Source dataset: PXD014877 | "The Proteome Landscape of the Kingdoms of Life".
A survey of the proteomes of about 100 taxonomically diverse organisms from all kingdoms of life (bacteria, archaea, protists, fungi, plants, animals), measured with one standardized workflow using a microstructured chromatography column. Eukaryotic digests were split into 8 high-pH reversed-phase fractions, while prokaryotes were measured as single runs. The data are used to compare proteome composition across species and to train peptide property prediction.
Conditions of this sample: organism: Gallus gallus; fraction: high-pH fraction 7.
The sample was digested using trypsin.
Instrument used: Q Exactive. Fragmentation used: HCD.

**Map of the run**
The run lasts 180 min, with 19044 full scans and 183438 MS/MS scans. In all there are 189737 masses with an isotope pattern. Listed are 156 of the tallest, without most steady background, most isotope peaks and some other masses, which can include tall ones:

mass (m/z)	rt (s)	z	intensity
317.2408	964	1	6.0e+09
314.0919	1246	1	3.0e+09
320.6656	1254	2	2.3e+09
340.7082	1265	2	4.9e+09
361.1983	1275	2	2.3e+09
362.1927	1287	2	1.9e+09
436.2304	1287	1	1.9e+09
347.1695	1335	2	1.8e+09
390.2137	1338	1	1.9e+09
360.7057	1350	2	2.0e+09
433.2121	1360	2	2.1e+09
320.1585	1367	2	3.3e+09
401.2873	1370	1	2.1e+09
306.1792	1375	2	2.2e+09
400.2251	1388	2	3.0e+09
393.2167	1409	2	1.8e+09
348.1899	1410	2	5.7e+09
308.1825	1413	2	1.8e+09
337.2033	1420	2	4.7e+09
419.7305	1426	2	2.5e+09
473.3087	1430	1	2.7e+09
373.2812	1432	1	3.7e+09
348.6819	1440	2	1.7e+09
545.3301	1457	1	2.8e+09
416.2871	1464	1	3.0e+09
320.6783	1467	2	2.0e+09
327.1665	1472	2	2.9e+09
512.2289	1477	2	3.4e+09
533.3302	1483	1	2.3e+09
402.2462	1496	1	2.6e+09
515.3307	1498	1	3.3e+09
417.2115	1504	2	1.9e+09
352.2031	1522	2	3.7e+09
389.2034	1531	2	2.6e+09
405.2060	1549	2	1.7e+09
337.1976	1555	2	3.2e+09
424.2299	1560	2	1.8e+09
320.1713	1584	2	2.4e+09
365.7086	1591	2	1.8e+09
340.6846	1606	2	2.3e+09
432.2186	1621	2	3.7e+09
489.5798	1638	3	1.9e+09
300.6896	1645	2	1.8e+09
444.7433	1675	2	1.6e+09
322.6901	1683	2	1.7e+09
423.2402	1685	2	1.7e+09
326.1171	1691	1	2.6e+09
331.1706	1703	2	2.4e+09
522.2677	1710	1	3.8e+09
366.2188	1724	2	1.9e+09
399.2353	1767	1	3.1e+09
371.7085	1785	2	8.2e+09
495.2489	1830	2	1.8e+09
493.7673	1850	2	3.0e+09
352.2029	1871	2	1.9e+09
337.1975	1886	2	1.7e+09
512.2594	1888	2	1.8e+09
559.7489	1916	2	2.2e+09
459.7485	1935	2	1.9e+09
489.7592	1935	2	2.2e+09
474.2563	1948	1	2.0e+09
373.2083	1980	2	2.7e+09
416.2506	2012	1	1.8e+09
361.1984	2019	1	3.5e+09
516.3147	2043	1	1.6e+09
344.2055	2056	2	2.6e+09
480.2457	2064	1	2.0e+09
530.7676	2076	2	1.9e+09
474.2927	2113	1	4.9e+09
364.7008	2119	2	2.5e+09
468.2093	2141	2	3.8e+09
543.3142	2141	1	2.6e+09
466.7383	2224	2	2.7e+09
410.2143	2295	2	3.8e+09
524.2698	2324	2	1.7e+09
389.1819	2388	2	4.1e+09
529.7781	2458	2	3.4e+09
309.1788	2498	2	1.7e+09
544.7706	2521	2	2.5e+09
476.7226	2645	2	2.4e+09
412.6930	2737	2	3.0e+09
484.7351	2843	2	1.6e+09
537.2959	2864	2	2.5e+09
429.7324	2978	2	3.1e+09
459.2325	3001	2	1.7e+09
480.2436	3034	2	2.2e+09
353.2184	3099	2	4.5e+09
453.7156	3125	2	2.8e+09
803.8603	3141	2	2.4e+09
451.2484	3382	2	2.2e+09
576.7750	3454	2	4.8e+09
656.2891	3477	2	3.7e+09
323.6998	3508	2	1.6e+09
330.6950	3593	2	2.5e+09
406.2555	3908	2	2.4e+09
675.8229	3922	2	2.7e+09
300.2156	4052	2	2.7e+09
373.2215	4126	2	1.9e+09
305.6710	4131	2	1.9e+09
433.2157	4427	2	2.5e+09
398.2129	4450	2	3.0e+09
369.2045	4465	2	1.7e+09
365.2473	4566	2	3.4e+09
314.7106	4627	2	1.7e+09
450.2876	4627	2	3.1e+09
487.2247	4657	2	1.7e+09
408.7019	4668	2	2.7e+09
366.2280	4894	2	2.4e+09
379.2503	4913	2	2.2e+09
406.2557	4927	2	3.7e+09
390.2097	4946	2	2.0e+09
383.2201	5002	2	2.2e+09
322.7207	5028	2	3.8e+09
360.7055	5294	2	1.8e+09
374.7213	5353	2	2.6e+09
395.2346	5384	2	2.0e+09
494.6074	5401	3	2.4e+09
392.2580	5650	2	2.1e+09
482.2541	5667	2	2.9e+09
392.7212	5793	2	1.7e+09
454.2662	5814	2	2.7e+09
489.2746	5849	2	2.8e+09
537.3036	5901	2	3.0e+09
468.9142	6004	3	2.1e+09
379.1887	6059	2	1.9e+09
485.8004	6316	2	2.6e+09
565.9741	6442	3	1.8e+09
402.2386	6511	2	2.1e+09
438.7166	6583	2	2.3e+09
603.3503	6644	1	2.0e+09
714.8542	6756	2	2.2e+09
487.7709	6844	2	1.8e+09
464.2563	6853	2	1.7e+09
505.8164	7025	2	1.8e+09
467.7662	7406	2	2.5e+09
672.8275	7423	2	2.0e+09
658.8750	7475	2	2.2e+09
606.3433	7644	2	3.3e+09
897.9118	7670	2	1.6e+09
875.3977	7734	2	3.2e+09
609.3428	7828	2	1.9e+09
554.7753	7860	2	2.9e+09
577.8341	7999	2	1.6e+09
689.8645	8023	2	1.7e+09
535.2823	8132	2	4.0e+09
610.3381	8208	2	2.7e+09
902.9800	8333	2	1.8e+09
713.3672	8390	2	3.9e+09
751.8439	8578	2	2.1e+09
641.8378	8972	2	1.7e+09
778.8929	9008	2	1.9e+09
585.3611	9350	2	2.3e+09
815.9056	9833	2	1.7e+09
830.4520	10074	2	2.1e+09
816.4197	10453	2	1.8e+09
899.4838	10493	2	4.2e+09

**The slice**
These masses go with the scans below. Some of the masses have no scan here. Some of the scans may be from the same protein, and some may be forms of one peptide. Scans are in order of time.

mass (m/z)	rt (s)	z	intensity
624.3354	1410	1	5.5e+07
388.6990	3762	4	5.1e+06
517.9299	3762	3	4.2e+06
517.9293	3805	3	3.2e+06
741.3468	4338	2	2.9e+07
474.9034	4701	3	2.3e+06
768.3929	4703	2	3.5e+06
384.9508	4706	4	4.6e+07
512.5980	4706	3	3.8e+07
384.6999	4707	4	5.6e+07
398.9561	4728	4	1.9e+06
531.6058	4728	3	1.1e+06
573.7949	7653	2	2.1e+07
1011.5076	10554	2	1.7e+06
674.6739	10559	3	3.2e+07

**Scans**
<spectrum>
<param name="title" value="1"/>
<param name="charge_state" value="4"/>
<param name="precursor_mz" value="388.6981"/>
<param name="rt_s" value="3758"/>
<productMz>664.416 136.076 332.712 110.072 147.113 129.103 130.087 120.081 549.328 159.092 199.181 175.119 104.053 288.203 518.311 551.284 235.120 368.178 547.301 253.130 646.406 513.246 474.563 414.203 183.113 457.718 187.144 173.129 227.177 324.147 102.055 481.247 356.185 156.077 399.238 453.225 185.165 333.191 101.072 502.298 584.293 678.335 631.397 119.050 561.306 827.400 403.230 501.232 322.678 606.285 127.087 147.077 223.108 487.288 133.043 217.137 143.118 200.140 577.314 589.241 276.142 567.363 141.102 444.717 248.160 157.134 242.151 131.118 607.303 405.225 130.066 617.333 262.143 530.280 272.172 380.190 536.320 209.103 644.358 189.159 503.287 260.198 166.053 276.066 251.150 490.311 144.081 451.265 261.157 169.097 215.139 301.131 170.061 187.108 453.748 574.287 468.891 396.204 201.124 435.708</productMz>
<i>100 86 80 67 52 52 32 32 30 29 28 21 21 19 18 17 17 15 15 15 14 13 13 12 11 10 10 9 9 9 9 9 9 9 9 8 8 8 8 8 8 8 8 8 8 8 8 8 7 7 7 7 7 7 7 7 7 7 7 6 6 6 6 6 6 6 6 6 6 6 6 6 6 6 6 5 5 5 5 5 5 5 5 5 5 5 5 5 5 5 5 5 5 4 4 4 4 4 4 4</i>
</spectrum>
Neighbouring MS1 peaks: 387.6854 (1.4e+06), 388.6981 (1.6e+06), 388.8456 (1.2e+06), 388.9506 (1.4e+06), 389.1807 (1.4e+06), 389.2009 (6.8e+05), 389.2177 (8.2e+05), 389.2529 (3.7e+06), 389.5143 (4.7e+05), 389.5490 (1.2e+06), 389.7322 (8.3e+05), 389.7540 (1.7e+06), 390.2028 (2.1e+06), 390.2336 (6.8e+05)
Fragment assignments:
imm Q 101.072
imm E 102.055
imm M 104.053
imm H 110.072
y1-H2O 129.103
y1-NH3 130.087
y1 147.113
imm W 159.092
b2 242.151
y2 260.198
y8-H2O++ 435.708
y8++ 444.717
y9-CH4SO++ 481.247
y5-CH4SO 487.288
y9++ 513.246
y5 551.284
y10-CH4SO++ 574.287
y10++ 606.285
Suggested sequence: IQVWHAEHSGM[Oxidation]LK [99%]
From: Ezrin (EZR, A0A8V0XUZ3)

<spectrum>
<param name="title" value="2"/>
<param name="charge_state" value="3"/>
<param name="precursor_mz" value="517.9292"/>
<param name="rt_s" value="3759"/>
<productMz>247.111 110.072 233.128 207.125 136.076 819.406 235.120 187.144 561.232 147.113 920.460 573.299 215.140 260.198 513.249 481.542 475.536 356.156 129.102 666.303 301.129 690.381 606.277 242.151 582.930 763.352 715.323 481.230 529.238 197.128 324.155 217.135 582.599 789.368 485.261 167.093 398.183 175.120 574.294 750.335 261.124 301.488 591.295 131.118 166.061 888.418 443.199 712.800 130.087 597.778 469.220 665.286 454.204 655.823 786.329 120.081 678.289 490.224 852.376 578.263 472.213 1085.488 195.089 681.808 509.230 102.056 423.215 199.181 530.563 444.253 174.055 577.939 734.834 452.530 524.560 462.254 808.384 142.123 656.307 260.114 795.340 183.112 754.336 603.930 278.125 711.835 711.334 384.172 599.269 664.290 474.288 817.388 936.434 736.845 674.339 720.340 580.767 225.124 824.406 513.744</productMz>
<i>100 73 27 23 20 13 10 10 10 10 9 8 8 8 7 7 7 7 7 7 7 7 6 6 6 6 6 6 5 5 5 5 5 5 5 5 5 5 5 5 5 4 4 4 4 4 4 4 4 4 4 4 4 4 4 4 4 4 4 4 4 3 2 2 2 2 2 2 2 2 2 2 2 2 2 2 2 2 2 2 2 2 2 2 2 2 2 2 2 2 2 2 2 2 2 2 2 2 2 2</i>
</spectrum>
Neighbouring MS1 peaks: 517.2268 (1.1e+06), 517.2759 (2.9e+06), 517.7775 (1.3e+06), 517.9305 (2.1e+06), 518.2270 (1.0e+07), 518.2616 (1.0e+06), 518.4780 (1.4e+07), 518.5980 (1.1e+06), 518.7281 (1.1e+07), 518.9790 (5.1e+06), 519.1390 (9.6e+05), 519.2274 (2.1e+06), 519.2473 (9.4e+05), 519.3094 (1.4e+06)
The same neutral mass as scan 1, in a different charge state and at about the same time. The peaks in common include that scan's b2, y1, y2, y9++ and y10++.
Fragment assignments:
imm E 102.056
imm H 110.072
y1-H2O 129.102
y1-NH3 130.087
y1 147.113
b2-NH3 225.124
b2 242.151
y2 260.198
int. VWH 423.215
y9++ 513.249
y10-NH3++ 597.778
y10++ 606.277
y11++ 655.823
y12-NH3++ 711.334
y12-NH3++ M+1 711.835
y7 817.388
y8 888.418
Suggested sequence: IQVWHAEHSGM[Oxidation]LK [99%]
From: Ezrin (EZR, A0A8V0XUZ3)

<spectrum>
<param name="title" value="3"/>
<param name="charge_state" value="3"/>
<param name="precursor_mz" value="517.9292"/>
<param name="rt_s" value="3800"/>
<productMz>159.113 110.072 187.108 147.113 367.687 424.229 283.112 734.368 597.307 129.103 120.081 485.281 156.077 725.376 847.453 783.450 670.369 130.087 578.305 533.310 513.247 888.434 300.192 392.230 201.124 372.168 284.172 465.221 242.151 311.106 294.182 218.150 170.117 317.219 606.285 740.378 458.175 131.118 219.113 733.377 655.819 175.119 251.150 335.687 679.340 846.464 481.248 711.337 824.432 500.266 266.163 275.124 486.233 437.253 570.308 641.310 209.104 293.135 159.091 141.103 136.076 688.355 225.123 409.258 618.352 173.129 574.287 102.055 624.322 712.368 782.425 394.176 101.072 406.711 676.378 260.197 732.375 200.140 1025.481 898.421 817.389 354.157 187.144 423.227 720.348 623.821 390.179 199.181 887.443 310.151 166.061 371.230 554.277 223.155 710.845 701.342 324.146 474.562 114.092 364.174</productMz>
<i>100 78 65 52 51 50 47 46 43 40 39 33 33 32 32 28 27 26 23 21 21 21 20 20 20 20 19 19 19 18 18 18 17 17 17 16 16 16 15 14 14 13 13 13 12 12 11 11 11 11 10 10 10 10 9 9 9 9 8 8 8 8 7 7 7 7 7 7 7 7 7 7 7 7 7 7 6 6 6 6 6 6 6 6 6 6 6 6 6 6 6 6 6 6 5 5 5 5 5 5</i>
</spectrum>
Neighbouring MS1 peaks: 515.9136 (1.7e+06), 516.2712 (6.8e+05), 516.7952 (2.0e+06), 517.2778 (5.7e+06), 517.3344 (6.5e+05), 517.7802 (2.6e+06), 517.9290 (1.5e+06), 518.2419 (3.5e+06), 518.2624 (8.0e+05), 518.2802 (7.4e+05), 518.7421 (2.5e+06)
Same precursor as scan 2. Shared peaks include that scan's b2, y1, y2, y7, y8, y9++, y10++ and y11++.
Fragment assignments:
imm Q 101.072
imm E 102.055
imm H 110.072
y1-H2O 129.103
y1-NH3 130.087
y1 147.113
imm W 159.091
b2-NH3 225.123
b2 242.151
y2 260.197
y9-CH4SO++ 481.248
y9++ 513.247
y10-CH4SO++ 574.287
y10++ 606.285
y11-CH4SO++ 623.821
y11-CH4SO++ M+1 624.322
y11++ 655.819
y12-H2O++ 710.845
y12-NH3++ 711.337
y7 817.389
y8-CH4SO 824.432
y8 888.434
y9 1025.481
Suggested sequence: IQVWHAEHSGM[Oxidation]LK [98%]
From: Ezrin (EZR, A0A8V0XUZ3)

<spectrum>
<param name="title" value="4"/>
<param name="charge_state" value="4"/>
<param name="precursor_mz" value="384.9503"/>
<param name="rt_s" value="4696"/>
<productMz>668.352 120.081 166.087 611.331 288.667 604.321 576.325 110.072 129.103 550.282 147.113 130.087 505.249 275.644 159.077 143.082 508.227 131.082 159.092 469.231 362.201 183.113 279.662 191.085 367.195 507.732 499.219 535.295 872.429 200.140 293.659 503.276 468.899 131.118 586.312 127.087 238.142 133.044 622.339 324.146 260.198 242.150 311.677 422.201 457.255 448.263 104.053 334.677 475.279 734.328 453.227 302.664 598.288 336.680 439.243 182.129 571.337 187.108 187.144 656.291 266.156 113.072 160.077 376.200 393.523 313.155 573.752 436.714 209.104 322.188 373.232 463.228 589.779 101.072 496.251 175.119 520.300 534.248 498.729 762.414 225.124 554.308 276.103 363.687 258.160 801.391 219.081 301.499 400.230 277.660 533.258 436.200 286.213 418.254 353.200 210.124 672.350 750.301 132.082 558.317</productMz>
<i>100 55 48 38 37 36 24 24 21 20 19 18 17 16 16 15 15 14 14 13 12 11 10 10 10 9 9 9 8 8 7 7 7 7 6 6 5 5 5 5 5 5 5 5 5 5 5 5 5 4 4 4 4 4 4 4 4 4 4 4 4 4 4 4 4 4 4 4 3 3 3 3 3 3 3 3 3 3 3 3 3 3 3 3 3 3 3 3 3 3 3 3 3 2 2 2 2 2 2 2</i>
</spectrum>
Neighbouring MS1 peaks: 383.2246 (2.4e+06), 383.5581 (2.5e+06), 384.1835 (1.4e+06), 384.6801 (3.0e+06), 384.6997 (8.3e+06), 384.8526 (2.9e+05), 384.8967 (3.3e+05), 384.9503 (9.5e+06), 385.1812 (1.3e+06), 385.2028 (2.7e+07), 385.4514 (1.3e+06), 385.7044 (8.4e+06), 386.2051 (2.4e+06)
Fragment assignments:
imm Q 101.072
imm M 104.053
imm H 110.072
y1-H2O 129.103
y1-NH3 130.087
y1 147.113
imm W 159.092
b2-NH3 225.124
b2 242.150
y2 260.198
y6++ 336.680
y8++ 436.714
y4 448.263
y9-H2O++ 496.251
y9++ 505.249
y5 535.295
y10-NH3++ 589.779
y10++ 598.288
y6 672.350
y7 801.391
y8 872.429
Suggested sequence: IQVWHAEHSGMLK as its M+1 isotope [99%]
From: Ezrin (EZR, A0A8V0XUZ3)

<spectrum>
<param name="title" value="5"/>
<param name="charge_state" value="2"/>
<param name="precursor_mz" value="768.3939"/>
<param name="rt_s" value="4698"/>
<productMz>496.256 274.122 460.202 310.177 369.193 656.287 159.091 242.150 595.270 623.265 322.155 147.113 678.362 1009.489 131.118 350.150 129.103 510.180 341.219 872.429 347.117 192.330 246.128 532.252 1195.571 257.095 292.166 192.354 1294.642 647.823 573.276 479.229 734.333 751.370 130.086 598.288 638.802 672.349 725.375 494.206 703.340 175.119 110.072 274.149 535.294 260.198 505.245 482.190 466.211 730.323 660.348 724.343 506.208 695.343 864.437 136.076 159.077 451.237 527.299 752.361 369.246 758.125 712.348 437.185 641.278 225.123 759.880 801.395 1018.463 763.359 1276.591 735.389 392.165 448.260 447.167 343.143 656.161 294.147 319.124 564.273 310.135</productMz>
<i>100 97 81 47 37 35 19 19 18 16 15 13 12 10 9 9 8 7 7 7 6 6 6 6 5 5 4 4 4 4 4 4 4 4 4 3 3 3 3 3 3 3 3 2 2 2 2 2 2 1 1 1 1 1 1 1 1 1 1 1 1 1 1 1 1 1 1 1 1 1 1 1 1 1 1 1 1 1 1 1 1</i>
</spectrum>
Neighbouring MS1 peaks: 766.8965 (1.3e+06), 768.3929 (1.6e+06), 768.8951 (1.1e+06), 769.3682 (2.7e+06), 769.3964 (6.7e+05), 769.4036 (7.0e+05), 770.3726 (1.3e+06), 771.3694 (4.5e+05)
Against scan 1, this peptide measures about 15.99 Da lighter. Recurring here: that scan's b2, y1 and y2. Moved by the same mass, divided by the ion's charge: that scan's y5 to 535.294, y9++ to 505.245, y10++ to 598.288.
Fragment assignments:
imm H 110.072
y1-H2O 129.103
y1-NH3 130.086
y1 147.113
imm W 159.091
b2-NH3 225.123
b2 242.150
y2 260.198
b3 341.219
y4 448.260
y9++ 505.245
b4 527.299
y5 535.294
b10-H2O++ 564.273
b10++ 573.276
y10++ 598.288
b11++ 638.802
y11++ 647.823
y6 672.349
b12++ 695.343
y12-NH3++ 703.340
b6 735.389
p-NH3++ 759.880
y7 801.395
b7 864.437
y8 872.429
y9 1009.489
y10 1195.571
b11 1276.591
y11 1294.642
Suggested sequence: IQVWHAEHSGMLK [99%]
From: Ezrin (EZR, A0A8V0XUZ3)

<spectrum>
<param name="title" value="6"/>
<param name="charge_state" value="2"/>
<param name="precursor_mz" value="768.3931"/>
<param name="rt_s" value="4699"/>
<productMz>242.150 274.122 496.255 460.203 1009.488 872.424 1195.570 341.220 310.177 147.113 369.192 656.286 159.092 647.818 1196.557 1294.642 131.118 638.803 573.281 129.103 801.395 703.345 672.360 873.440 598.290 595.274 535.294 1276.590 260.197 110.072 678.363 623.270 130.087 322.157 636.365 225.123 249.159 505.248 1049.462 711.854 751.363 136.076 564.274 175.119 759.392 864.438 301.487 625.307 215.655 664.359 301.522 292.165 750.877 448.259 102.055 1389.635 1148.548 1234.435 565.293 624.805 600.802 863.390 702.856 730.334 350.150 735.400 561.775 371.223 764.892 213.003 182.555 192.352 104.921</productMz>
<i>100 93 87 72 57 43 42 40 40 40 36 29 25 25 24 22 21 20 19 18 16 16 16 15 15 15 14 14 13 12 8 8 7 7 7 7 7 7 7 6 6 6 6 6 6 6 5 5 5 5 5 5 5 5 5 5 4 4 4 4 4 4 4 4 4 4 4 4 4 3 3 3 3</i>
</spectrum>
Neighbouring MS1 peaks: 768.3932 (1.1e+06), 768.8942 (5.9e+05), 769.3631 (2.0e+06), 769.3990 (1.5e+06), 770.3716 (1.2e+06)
The same precursor as scan 5 and at about the same time. The peaks in common include that scan's y7, y8, y9, y9++, y10, y10++, y11 and y11++.
Fragment assignments:
imm E 102.055
imm H 110.072
y1-H2O 129.103
y1-NH3 130.087
y1 147.113
imm W 159.092
b2-NH3 225.123
b2 242.150
y2 260.197
b3 341.220
y4 448.259
y9++ 505.248
y5 535.294
b10-H2O++ 564.274
b10++ 573.281
y10++ 598.290
a5 636.365
b11++ 638.803
y11++ 647.818
b5 664.359
y6 672.360
y12-H2O++ 702.856
y12-NH3++ 703.345
y12++ 711.854
b6 735.400
p-H2O++ 759.392
y7 801.395
b7 864.438
y8 872.424
y9 1009.488
y10 1195.570
b11 1276.590
y11 1294.642
Suggested sequence: IQVWHAEHSGMLK [99%]
From: Ezrin (EZR, A0A8V0XUZ3)

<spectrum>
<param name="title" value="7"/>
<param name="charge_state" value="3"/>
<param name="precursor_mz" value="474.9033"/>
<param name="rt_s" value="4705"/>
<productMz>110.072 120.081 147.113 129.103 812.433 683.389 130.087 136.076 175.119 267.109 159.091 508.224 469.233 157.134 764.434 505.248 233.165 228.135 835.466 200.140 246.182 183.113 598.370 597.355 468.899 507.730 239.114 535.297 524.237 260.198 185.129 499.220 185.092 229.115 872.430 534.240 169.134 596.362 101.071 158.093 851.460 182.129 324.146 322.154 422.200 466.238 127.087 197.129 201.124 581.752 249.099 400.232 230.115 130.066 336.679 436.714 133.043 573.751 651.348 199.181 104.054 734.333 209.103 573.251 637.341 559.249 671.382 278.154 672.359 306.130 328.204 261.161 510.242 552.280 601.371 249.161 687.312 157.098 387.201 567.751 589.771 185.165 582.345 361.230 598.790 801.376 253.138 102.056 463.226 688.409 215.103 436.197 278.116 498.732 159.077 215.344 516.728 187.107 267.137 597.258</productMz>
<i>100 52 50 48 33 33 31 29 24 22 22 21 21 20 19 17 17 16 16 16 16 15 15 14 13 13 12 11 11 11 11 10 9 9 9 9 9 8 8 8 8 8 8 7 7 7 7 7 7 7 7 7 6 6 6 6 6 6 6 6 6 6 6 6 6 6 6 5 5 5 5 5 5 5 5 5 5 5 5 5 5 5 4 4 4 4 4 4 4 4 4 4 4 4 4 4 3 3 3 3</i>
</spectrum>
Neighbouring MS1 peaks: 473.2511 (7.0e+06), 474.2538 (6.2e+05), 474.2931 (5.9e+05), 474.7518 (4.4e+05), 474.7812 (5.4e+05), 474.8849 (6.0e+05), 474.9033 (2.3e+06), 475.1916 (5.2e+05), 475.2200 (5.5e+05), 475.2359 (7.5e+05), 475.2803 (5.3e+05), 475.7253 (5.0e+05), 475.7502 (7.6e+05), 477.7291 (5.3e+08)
Compared with scan 6, this peptide measures about 113.08 Da lighter. The peaks in common include that scan's y1, y2, y5, y6, y7, y8 and y9++. Moved by the same mass, divided by the ion's charge: scan 6's b3 to 228.135 (b2 here), b10++ to 516.728 (b9++ here).
Fragment assignments:
a1 101.071
imm E 102.056
imm M 104.054
imm H 110.072
y1-H2O 129.103
y1-NH3 130.087
y1 147.113
imm W 159.091
a2 200.140
b2 228.135
y2 260.198
b4-H2O++ 267.137
y6++ 336.679
b7-NH3++ 436.197
y8++ 436.714
p-H2O+++ 468.899
p-NH3+++ 469.233
y9++ 505.248
b9-H2O++ 507.730
b9-NH3++ 508.224
b9++ 516.728
b4-NH3 534.240
y5 535.297
b10-H2O++ 573.251
b10-NH3++ 573.751
y10-NH3++ 589.771
y6 672.359
b6-NH3 734.333
y7 801.376
y8 872.430
Suggested sequence: QVWHAEHSGMLK [99%]
From: Ezrin (EZR, A0A8V0XUZ3)

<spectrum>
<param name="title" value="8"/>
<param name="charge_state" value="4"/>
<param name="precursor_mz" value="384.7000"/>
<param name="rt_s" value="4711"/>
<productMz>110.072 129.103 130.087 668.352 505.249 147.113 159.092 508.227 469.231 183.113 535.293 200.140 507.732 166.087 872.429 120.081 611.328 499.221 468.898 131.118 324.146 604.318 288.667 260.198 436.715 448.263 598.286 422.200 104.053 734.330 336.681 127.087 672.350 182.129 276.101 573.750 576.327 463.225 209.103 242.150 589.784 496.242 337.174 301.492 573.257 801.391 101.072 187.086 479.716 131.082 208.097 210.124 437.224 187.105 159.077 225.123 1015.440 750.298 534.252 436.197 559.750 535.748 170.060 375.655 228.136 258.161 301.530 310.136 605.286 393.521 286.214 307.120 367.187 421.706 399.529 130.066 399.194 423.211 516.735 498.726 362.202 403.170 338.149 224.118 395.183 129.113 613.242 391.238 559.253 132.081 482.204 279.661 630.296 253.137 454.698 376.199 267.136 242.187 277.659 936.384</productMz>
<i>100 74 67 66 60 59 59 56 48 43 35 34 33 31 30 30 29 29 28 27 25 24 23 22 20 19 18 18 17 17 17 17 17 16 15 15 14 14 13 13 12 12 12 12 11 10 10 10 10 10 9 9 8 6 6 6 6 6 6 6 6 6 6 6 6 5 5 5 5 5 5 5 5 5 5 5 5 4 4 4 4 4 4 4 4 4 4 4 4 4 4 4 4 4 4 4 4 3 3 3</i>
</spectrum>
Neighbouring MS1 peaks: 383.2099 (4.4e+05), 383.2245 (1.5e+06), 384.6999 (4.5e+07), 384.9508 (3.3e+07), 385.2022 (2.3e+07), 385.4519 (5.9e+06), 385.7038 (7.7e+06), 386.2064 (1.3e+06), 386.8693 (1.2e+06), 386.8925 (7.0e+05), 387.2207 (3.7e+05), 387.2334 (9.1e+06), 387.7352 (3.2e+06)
The same neutral mass as scan 6, at another charge and at about the same time. Shared peaks include scan 6's y2, y4, y5, y6, y7, y8, y9++ and y10++.
Fragment assignments:
imm Q 101.072
imm M 104.053
imm H 110.072
y1-H2O 129.103
y1-NH3 130.087
y1 147.113
imm W 159.092
b2-NH3 225.123
b2 242.150
y2-H2O 242.187
y2 260.198
int. SGM 276.101
y6++ 336.681
y9+++ 337.174
int. HAE 338.149
y3 391.238
int. WHA 395.183
y10+++ 399.194
y10+++ M+1 399.529
y8++ 436.715
y4 448.263
y9-H2O++ 496.242
y9++ 505.249
y5 535.293
y10-NH3++ 589.784
y10++ 598.286
b11-NH3++ 630.296
y6 672.350
y7 801.391
y8 872.429
Suggested sequence: IQVWHAEHSGMLK [99%]
From: Ezrin (EZR, A0A8V0XUZ3)

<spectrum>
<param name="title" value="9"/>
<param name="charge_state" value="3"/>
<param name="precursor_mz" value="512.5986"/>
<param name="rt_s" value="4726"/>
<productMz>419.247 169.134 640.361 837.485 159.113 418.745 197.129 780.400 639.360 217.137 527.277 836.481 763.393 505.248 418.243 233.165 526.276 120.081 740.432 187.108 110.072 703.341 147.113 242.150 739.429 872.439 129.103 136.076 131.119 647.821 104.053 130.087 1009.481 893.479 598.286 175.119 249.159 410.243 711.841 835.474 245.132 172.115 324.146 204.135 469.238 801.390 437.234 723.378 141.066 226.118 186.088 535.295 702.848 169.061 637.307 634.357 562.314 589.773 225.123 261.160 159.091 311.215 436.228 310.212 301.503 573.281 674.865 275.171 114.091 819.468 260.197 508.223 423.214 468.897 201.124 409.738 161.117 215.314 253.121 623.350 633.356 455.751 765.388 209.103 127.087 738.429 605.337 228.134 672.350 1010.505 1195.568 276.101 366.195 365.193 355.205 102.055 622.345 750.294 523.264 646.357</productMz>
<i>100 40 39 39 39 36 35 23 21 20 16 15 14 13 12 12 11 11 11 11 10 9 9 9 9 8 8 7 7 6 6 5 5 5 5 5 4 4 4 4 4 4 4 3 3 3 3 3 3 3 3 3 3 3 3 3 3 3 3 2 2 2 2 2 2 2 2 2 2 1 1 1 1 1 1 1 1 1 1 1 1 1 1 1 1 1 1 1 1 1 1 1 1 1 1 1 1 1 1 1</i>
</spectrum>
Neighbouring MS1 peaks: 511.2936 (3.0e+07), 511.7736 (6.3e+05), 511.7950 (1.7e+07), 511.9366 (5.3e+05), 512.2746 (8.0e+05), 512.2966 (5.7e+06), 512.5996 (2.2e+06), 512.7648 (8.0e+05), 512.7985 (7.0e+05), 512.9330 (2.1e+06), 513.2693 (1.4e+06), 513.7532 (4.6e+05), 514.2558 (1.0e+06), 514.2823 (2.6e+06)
Same neutral mass as scan 5, in a different charge state and at about the same time. Shared peaks include scan 5's y6, y7, y8, y9, y9++, y10, y10++ and y11++.
Fragment assignments:
imm E 102.055
imm M 104.053
imm H 110.072
y1-H2O 129.103
y1-NH3 130.087
y1 147.113
imm W 159.091
b2-NH3 225.123
b2 242.150
y2 260.197
y9++ 505.248
y5 535.295
b10++ 573.281
y10-NH3++ 589.773
y10++ 598.286
y11++ 647.821
y6 672.350
y12-H2O++ 702.848
y12-NH3++ 703.341
y7 801.390
y8 872.439
y9 1009.481
y10 1195.568
Suggested sequence: IQVWHAEHSGMLK [90%]
From: Ezrin (EZR, A0A8V0XUZ3)

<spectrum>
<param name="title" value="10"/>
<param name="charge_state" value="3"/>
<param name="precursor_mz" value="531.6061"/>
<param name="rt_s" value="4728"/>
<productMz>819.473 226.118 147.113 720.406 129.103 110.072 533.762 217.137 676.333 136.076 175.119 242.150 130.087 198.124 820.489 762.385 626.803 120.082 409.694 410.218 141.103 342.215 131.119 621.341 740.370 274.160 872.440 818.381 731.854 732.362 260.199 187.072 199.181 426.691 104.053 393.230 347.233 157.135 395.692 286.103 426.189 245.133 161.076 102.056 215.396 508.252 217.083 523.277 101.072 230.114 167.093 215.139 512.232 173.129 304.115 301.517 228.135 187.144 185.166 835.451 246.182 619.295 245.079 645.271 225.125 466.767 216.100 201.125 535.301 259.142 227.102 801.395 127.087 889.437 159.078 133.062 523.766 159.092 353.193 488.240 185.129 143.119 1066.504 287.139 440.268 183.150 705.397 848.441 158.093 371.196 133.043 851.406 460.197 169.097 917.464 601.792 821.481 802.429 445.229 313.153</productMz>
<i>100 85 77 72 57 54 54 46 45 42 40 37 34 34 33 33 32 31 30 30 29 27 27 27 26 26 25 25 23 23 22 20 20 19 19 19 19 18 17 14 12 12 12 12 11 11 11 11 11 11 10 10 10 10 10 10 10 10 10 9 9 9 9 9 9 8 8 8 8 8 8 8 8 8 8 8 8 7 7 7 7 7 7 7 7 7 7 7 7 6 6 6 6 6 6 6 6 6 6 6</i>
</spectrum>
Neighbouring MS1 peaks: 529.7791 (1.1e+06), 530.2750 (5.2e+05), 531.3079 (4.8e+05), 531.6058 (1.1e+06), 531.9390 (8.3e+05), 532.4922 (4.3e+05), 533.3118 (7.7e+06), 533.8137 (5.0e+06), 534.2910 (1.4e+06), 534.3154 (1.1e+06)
Relative to scan 9, this peptide measures about 57.02 Da heavier. Shared peaks include that scan's b2, y1, y2, y5, y7 and y8. Shifted by that mass, divided by the ion's charge: scan 9's b10++ to 601.792, y9 to 1066.504, y9++ to 533.762, y10++ to 626.803, y11++ to 676.333.
Fragment assignments:
imm Q 101.072
imm E 102.056
imm M 104.053
imm H 110.072
y1-H2O 129.103
y1-NH3 130.087
y1 147.113
imm W 159.092
b2-NH3 225.125
b2 242.150
y5-H2O++ 259.142
y2 260.199
y9++ 533.762
y5 535.301
b10++ 601.792
y10++ 626.803
y11++ 676.333
y12-NH3++ 731.854
y12-NH3++ M+1 732.362
y12++ 740.370
y7 801.395
y8 872.440
y9 1066.504
Suggested sequence: IQVWH[Carbamidomethyl]AEHSGMLK [90%]
From: Ezrin (EZR, A0A8V0XUZ3)

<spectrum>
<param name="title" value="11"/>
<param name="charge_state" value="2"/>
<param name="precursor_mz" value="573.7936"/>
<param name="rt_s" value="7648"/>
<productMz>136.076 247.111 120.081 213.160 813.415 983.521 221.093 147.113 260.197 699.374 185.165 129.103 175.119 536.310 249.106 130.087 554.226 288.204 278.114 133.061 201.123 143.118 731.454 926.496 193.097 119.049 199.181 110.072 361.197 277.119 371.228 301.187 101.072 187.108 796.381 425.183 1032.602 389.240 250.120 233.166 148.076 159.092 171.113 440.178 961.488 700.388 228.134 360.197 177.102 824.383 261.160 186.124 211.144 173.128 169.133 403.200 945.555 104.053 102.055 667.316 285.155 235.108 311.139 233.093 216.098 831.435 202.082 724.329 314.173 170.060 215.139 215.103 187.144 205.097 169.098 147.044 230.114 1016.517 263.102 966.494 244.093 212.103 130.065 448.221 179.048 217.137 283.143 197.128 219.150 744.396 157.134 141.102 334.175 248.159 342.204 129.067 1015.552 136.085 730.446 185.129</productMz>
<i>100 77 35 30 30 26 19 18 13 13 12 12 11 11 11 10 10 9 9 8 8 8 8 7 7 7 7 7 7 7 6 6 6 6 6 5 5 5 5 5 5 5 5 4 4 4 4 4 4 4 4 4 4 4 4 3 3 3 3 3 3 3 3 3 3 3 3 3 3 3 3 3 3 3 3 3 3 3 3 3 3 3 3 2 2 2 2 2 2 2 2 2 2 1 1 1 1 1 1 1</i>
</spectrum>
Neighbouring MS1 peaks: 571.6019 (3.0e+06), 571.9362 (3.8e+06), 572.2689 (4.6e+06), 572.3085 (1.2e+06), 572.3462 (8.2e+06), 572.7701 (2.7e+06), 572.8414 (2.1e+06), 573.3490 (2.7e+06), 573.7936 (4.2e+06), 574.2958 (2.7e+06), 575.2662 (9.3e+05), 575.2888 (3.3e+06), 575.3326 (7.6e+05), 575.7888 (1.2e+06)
Fragment assignments:
imm E 102.055
imm F 120.081
y1-H2O 129.103
y1-NH3 130.087
imm Y 136.076
int. GI-CO 143.118
y1 147.113
int. GI 171.113
a2 193.097
b2 221.093
int. IN 228.134
int. NY-CO 250.120
y2 260.197
int. FE 277.119
int. NY 278.114
int. YF-CO 283.143
int. GIN 285.155
int. YF 311.139
b3 334.175
y3-H2O 371.228
y3 389.240
int. NYF 425.183
b4 448.221
y4 536.310
int. NYFE 554.226
y5 699.374
y6-NH3 796.381
y6 813.415
y7 926.496
y8-NH3 966.494
y8 983.521
Suggested sequence: YGINYFEIK [99%]
From: Ezrin (EZR, A0A8V0XUZ3)

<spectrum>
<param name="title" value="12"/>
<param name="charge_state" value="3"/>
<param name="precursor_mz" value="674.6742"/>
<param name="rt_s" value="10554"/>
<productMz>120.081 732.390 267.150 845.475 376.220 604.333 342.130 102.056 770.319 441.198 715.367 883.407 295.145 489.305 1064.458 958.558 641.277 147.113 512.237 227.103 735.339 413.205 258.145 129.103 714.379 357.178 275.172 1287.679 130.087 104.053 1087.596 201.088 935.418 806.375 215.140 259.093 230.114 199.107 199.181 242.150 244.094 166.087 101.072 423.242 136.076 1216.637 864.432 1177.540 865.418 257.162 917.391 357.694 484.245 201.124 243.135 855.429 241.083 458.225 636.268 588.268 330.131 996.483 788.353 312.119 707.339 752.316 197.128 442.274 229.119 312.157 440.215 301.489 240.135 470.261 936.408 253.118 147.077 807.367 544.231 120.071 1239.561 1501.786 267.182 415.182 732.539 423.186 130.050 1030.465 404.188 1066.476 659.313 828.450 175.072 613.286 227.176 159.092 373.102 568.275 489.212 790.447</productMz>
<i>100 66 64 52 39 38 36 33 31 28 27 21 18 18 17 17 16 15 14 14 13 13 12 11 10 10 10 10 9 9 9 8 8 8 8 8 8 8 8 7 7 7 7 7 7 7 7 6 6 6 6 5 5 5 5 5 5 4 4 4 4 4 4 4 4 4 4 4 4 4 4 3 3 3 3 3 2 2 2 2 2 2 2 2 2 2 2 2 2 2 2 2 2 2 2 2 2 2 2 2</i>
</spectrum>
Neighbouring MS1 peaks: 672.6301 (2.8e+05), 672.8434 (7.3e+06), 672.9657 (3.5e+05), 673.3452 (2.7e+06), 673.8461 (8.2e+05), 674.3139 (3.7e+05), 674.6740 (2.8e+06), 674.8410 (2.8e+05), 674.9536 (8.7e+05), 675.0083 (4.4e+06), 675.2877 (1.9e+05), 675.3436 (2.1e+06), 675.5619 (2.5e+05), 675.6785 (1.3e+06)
Fragment assignments:
imm Q 101.072
imm E 102.056
imm F 120.081
y1-H2O 129.103
y1-NH3 130.087
y1 147.113
int. IT-H2O 197.128
int. PE-CO 199.107
int. LI-CO 199.181
int. AE 201.088
int. DI-CO 201.124
int. IT 215.140
int. PE 227.103
int. LI 227.176
int. DI 229.119
int. TQ 230.114
int. EE-H2O 241.083
int. IQ 242.150
int. EL 243.135
int. QD 244.094
y2-H2O 257.162
y2-NH3 258.145
int. EE 259.093
a2 267.150
y2 275.172
b2 295.145
int. AEE-H2O 312.119
int. AEE 330.131
int. PED 342.130
int. IQD 357.178
y6-H2O++ 357.694
y3 376.220
int. EDVA 415.182
y7++ 423.242
int. PEDV 441.198
int. QDIT 458.225
int. LIQD 470.261
y4 489.305
int. PEDVA 512.237
y5 604.333
b5 636.268
int. PEDVAE 641.277
a6 707.339
y6-H2O 714.379
y6-NH3 715.367
y6 732.390
b6 735.339
b7 806.375
y7-NH3 828.450
y7 845.475
y15-H2O++ 855.429
y15++ 864.432
b8 935.418
y8 958.558
b9 1064.458
y9 1087.596
b10 1177.540
y10 1216.637
y11 1287.679
y13 1501.786
Suggested sequence: FFPEDVAEELIQDITQK [99%]
From: Ezrin (EZR, A0A8V0XUZ3)

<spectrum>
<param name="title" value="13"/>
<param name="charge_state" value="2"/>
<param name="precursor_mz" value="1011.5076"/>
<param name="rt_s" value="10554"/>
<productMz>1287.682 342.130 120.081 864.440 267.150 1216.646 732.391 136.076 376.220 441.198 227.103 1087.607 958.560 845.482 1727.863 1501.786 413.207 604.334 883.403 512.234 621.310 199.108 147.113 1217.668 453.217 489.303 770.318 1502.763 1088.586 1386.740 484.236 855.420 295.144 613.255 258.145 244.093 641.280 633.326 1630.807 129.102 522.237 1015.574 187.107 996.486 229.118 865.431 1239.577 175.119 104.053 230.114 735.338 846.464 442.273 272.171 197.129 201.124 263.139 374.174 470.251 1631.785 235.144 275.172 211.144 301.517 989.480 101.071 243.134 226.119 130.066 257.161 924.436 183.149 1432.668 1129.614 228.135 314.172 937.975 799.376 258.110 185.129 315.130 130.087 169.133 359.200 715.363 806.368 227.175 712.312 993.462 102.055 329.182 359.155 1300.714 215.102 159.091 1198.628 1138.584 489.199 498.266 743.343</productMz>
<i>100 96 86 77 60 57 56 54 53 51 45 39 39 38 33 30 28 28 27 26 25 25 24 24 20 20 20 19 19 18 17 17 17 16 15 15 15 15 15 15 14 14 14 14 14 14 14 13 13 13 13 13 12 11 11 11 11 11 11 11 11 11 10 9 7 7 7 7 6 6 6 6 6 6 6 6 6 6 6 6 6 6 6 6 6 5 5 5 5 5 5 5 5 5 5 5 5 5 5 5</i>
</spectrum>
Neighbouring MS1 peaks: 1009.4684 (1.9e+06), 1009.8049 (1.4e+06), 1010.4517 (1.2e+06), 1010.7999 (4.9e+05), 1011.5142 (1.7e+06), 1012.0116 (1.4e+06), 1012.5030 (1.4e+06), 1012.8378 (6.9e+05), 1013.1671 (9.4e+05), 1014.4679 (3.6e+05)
Same neutral mass as scan 12, in a different charge state and at about the same time. The peaks in common include that scan's y6, y7, y8, y9, y10, y11, y13 and y15++.
Fragment assignments:
imm Q 101.071
imm E 102.055
imm F 120.081
y1-H2O 129.102
y1-NH3 130.087
y1 147.113
int. DV-CO 187.107
int. PE-CO 199.108
int. DI-CO 201.124
int. DV 215.102
int. PE 227.103
int. LI 227.175
int. DI 229.118
int. TQ 230.114
int. EL 243.134
int. QD 244.093
y2-H2O 257.161
y2-NH3 258.145
a2 267.150
y2 275.172
b2 295.144
int. PED 342.130
int. FPE 374.174
y3 376.220
int. PEDV 441.198
int. FPED 489.199
y4 489.303
int. PEDVA 512.234
y5 604.334
int. PEDVAE 641.280
y6-NH3 715.363
y6 732.391
b6 735.338
b7 806.368
y7 845.482
y15++ 864.440
y16++ 937.975
y8 958.560
y9 1087.607
y10-H2O 1198.628
y10 1216.646
y11 1287.682
y12 1386.740
y13 1501.786
y14 1630.807
y15 1727.863
Suggested sequence: FFPEDVAEELIQDITQK [99%]
From: Ezrin (EZR, A0A8V0XUZ3)

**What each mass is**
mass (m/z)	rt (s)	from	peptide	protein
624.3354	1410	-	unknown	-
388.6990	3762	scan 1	IQVWHAEHSGM[Oxidation]LK	EZR
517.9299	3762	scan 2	IQVWHAEHSGM[Oxidation]LK	EZR
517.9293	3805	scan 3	IQVWHAEHSGM[Oxidation]LK	EZR
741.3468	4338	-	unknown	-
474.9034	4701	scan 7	QVWHAEHSGMLK	EZR
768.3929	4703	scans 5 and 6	IQVWHAEHSGMLK	EZR
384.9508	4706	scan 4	IQVWHAEHSGMLK as its M+1 isotope	EZR
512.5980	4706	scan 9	IQVWHAEHSGMLK	EZR
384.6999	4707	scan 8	IQVWHAEHSGMLK	EZR
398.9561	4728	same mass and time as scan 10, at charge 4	IQVWH[Carbamidomethyl]AEHSGMLK	EZR
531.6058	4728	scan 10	IQVWH[Carbamidomethyl]AEHSGMLK	EZR
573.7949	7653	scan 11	YGINYFEIK	EZR
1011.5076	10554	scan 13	FFPEDVAEELIQDITQK	EZR
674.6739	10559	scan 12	FFPEDVAEELIQDITQK	EZR

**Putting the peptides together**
- Scans 1, 2, 3, 4, 5, 6, 7, 8, 9, 10, 11, 12 and 13: 4 peptides of Ezrin (EZR, A0A8V0XUZ3). These scans cover residues 117-133, 205-217 and 234-242 of its 618 residues.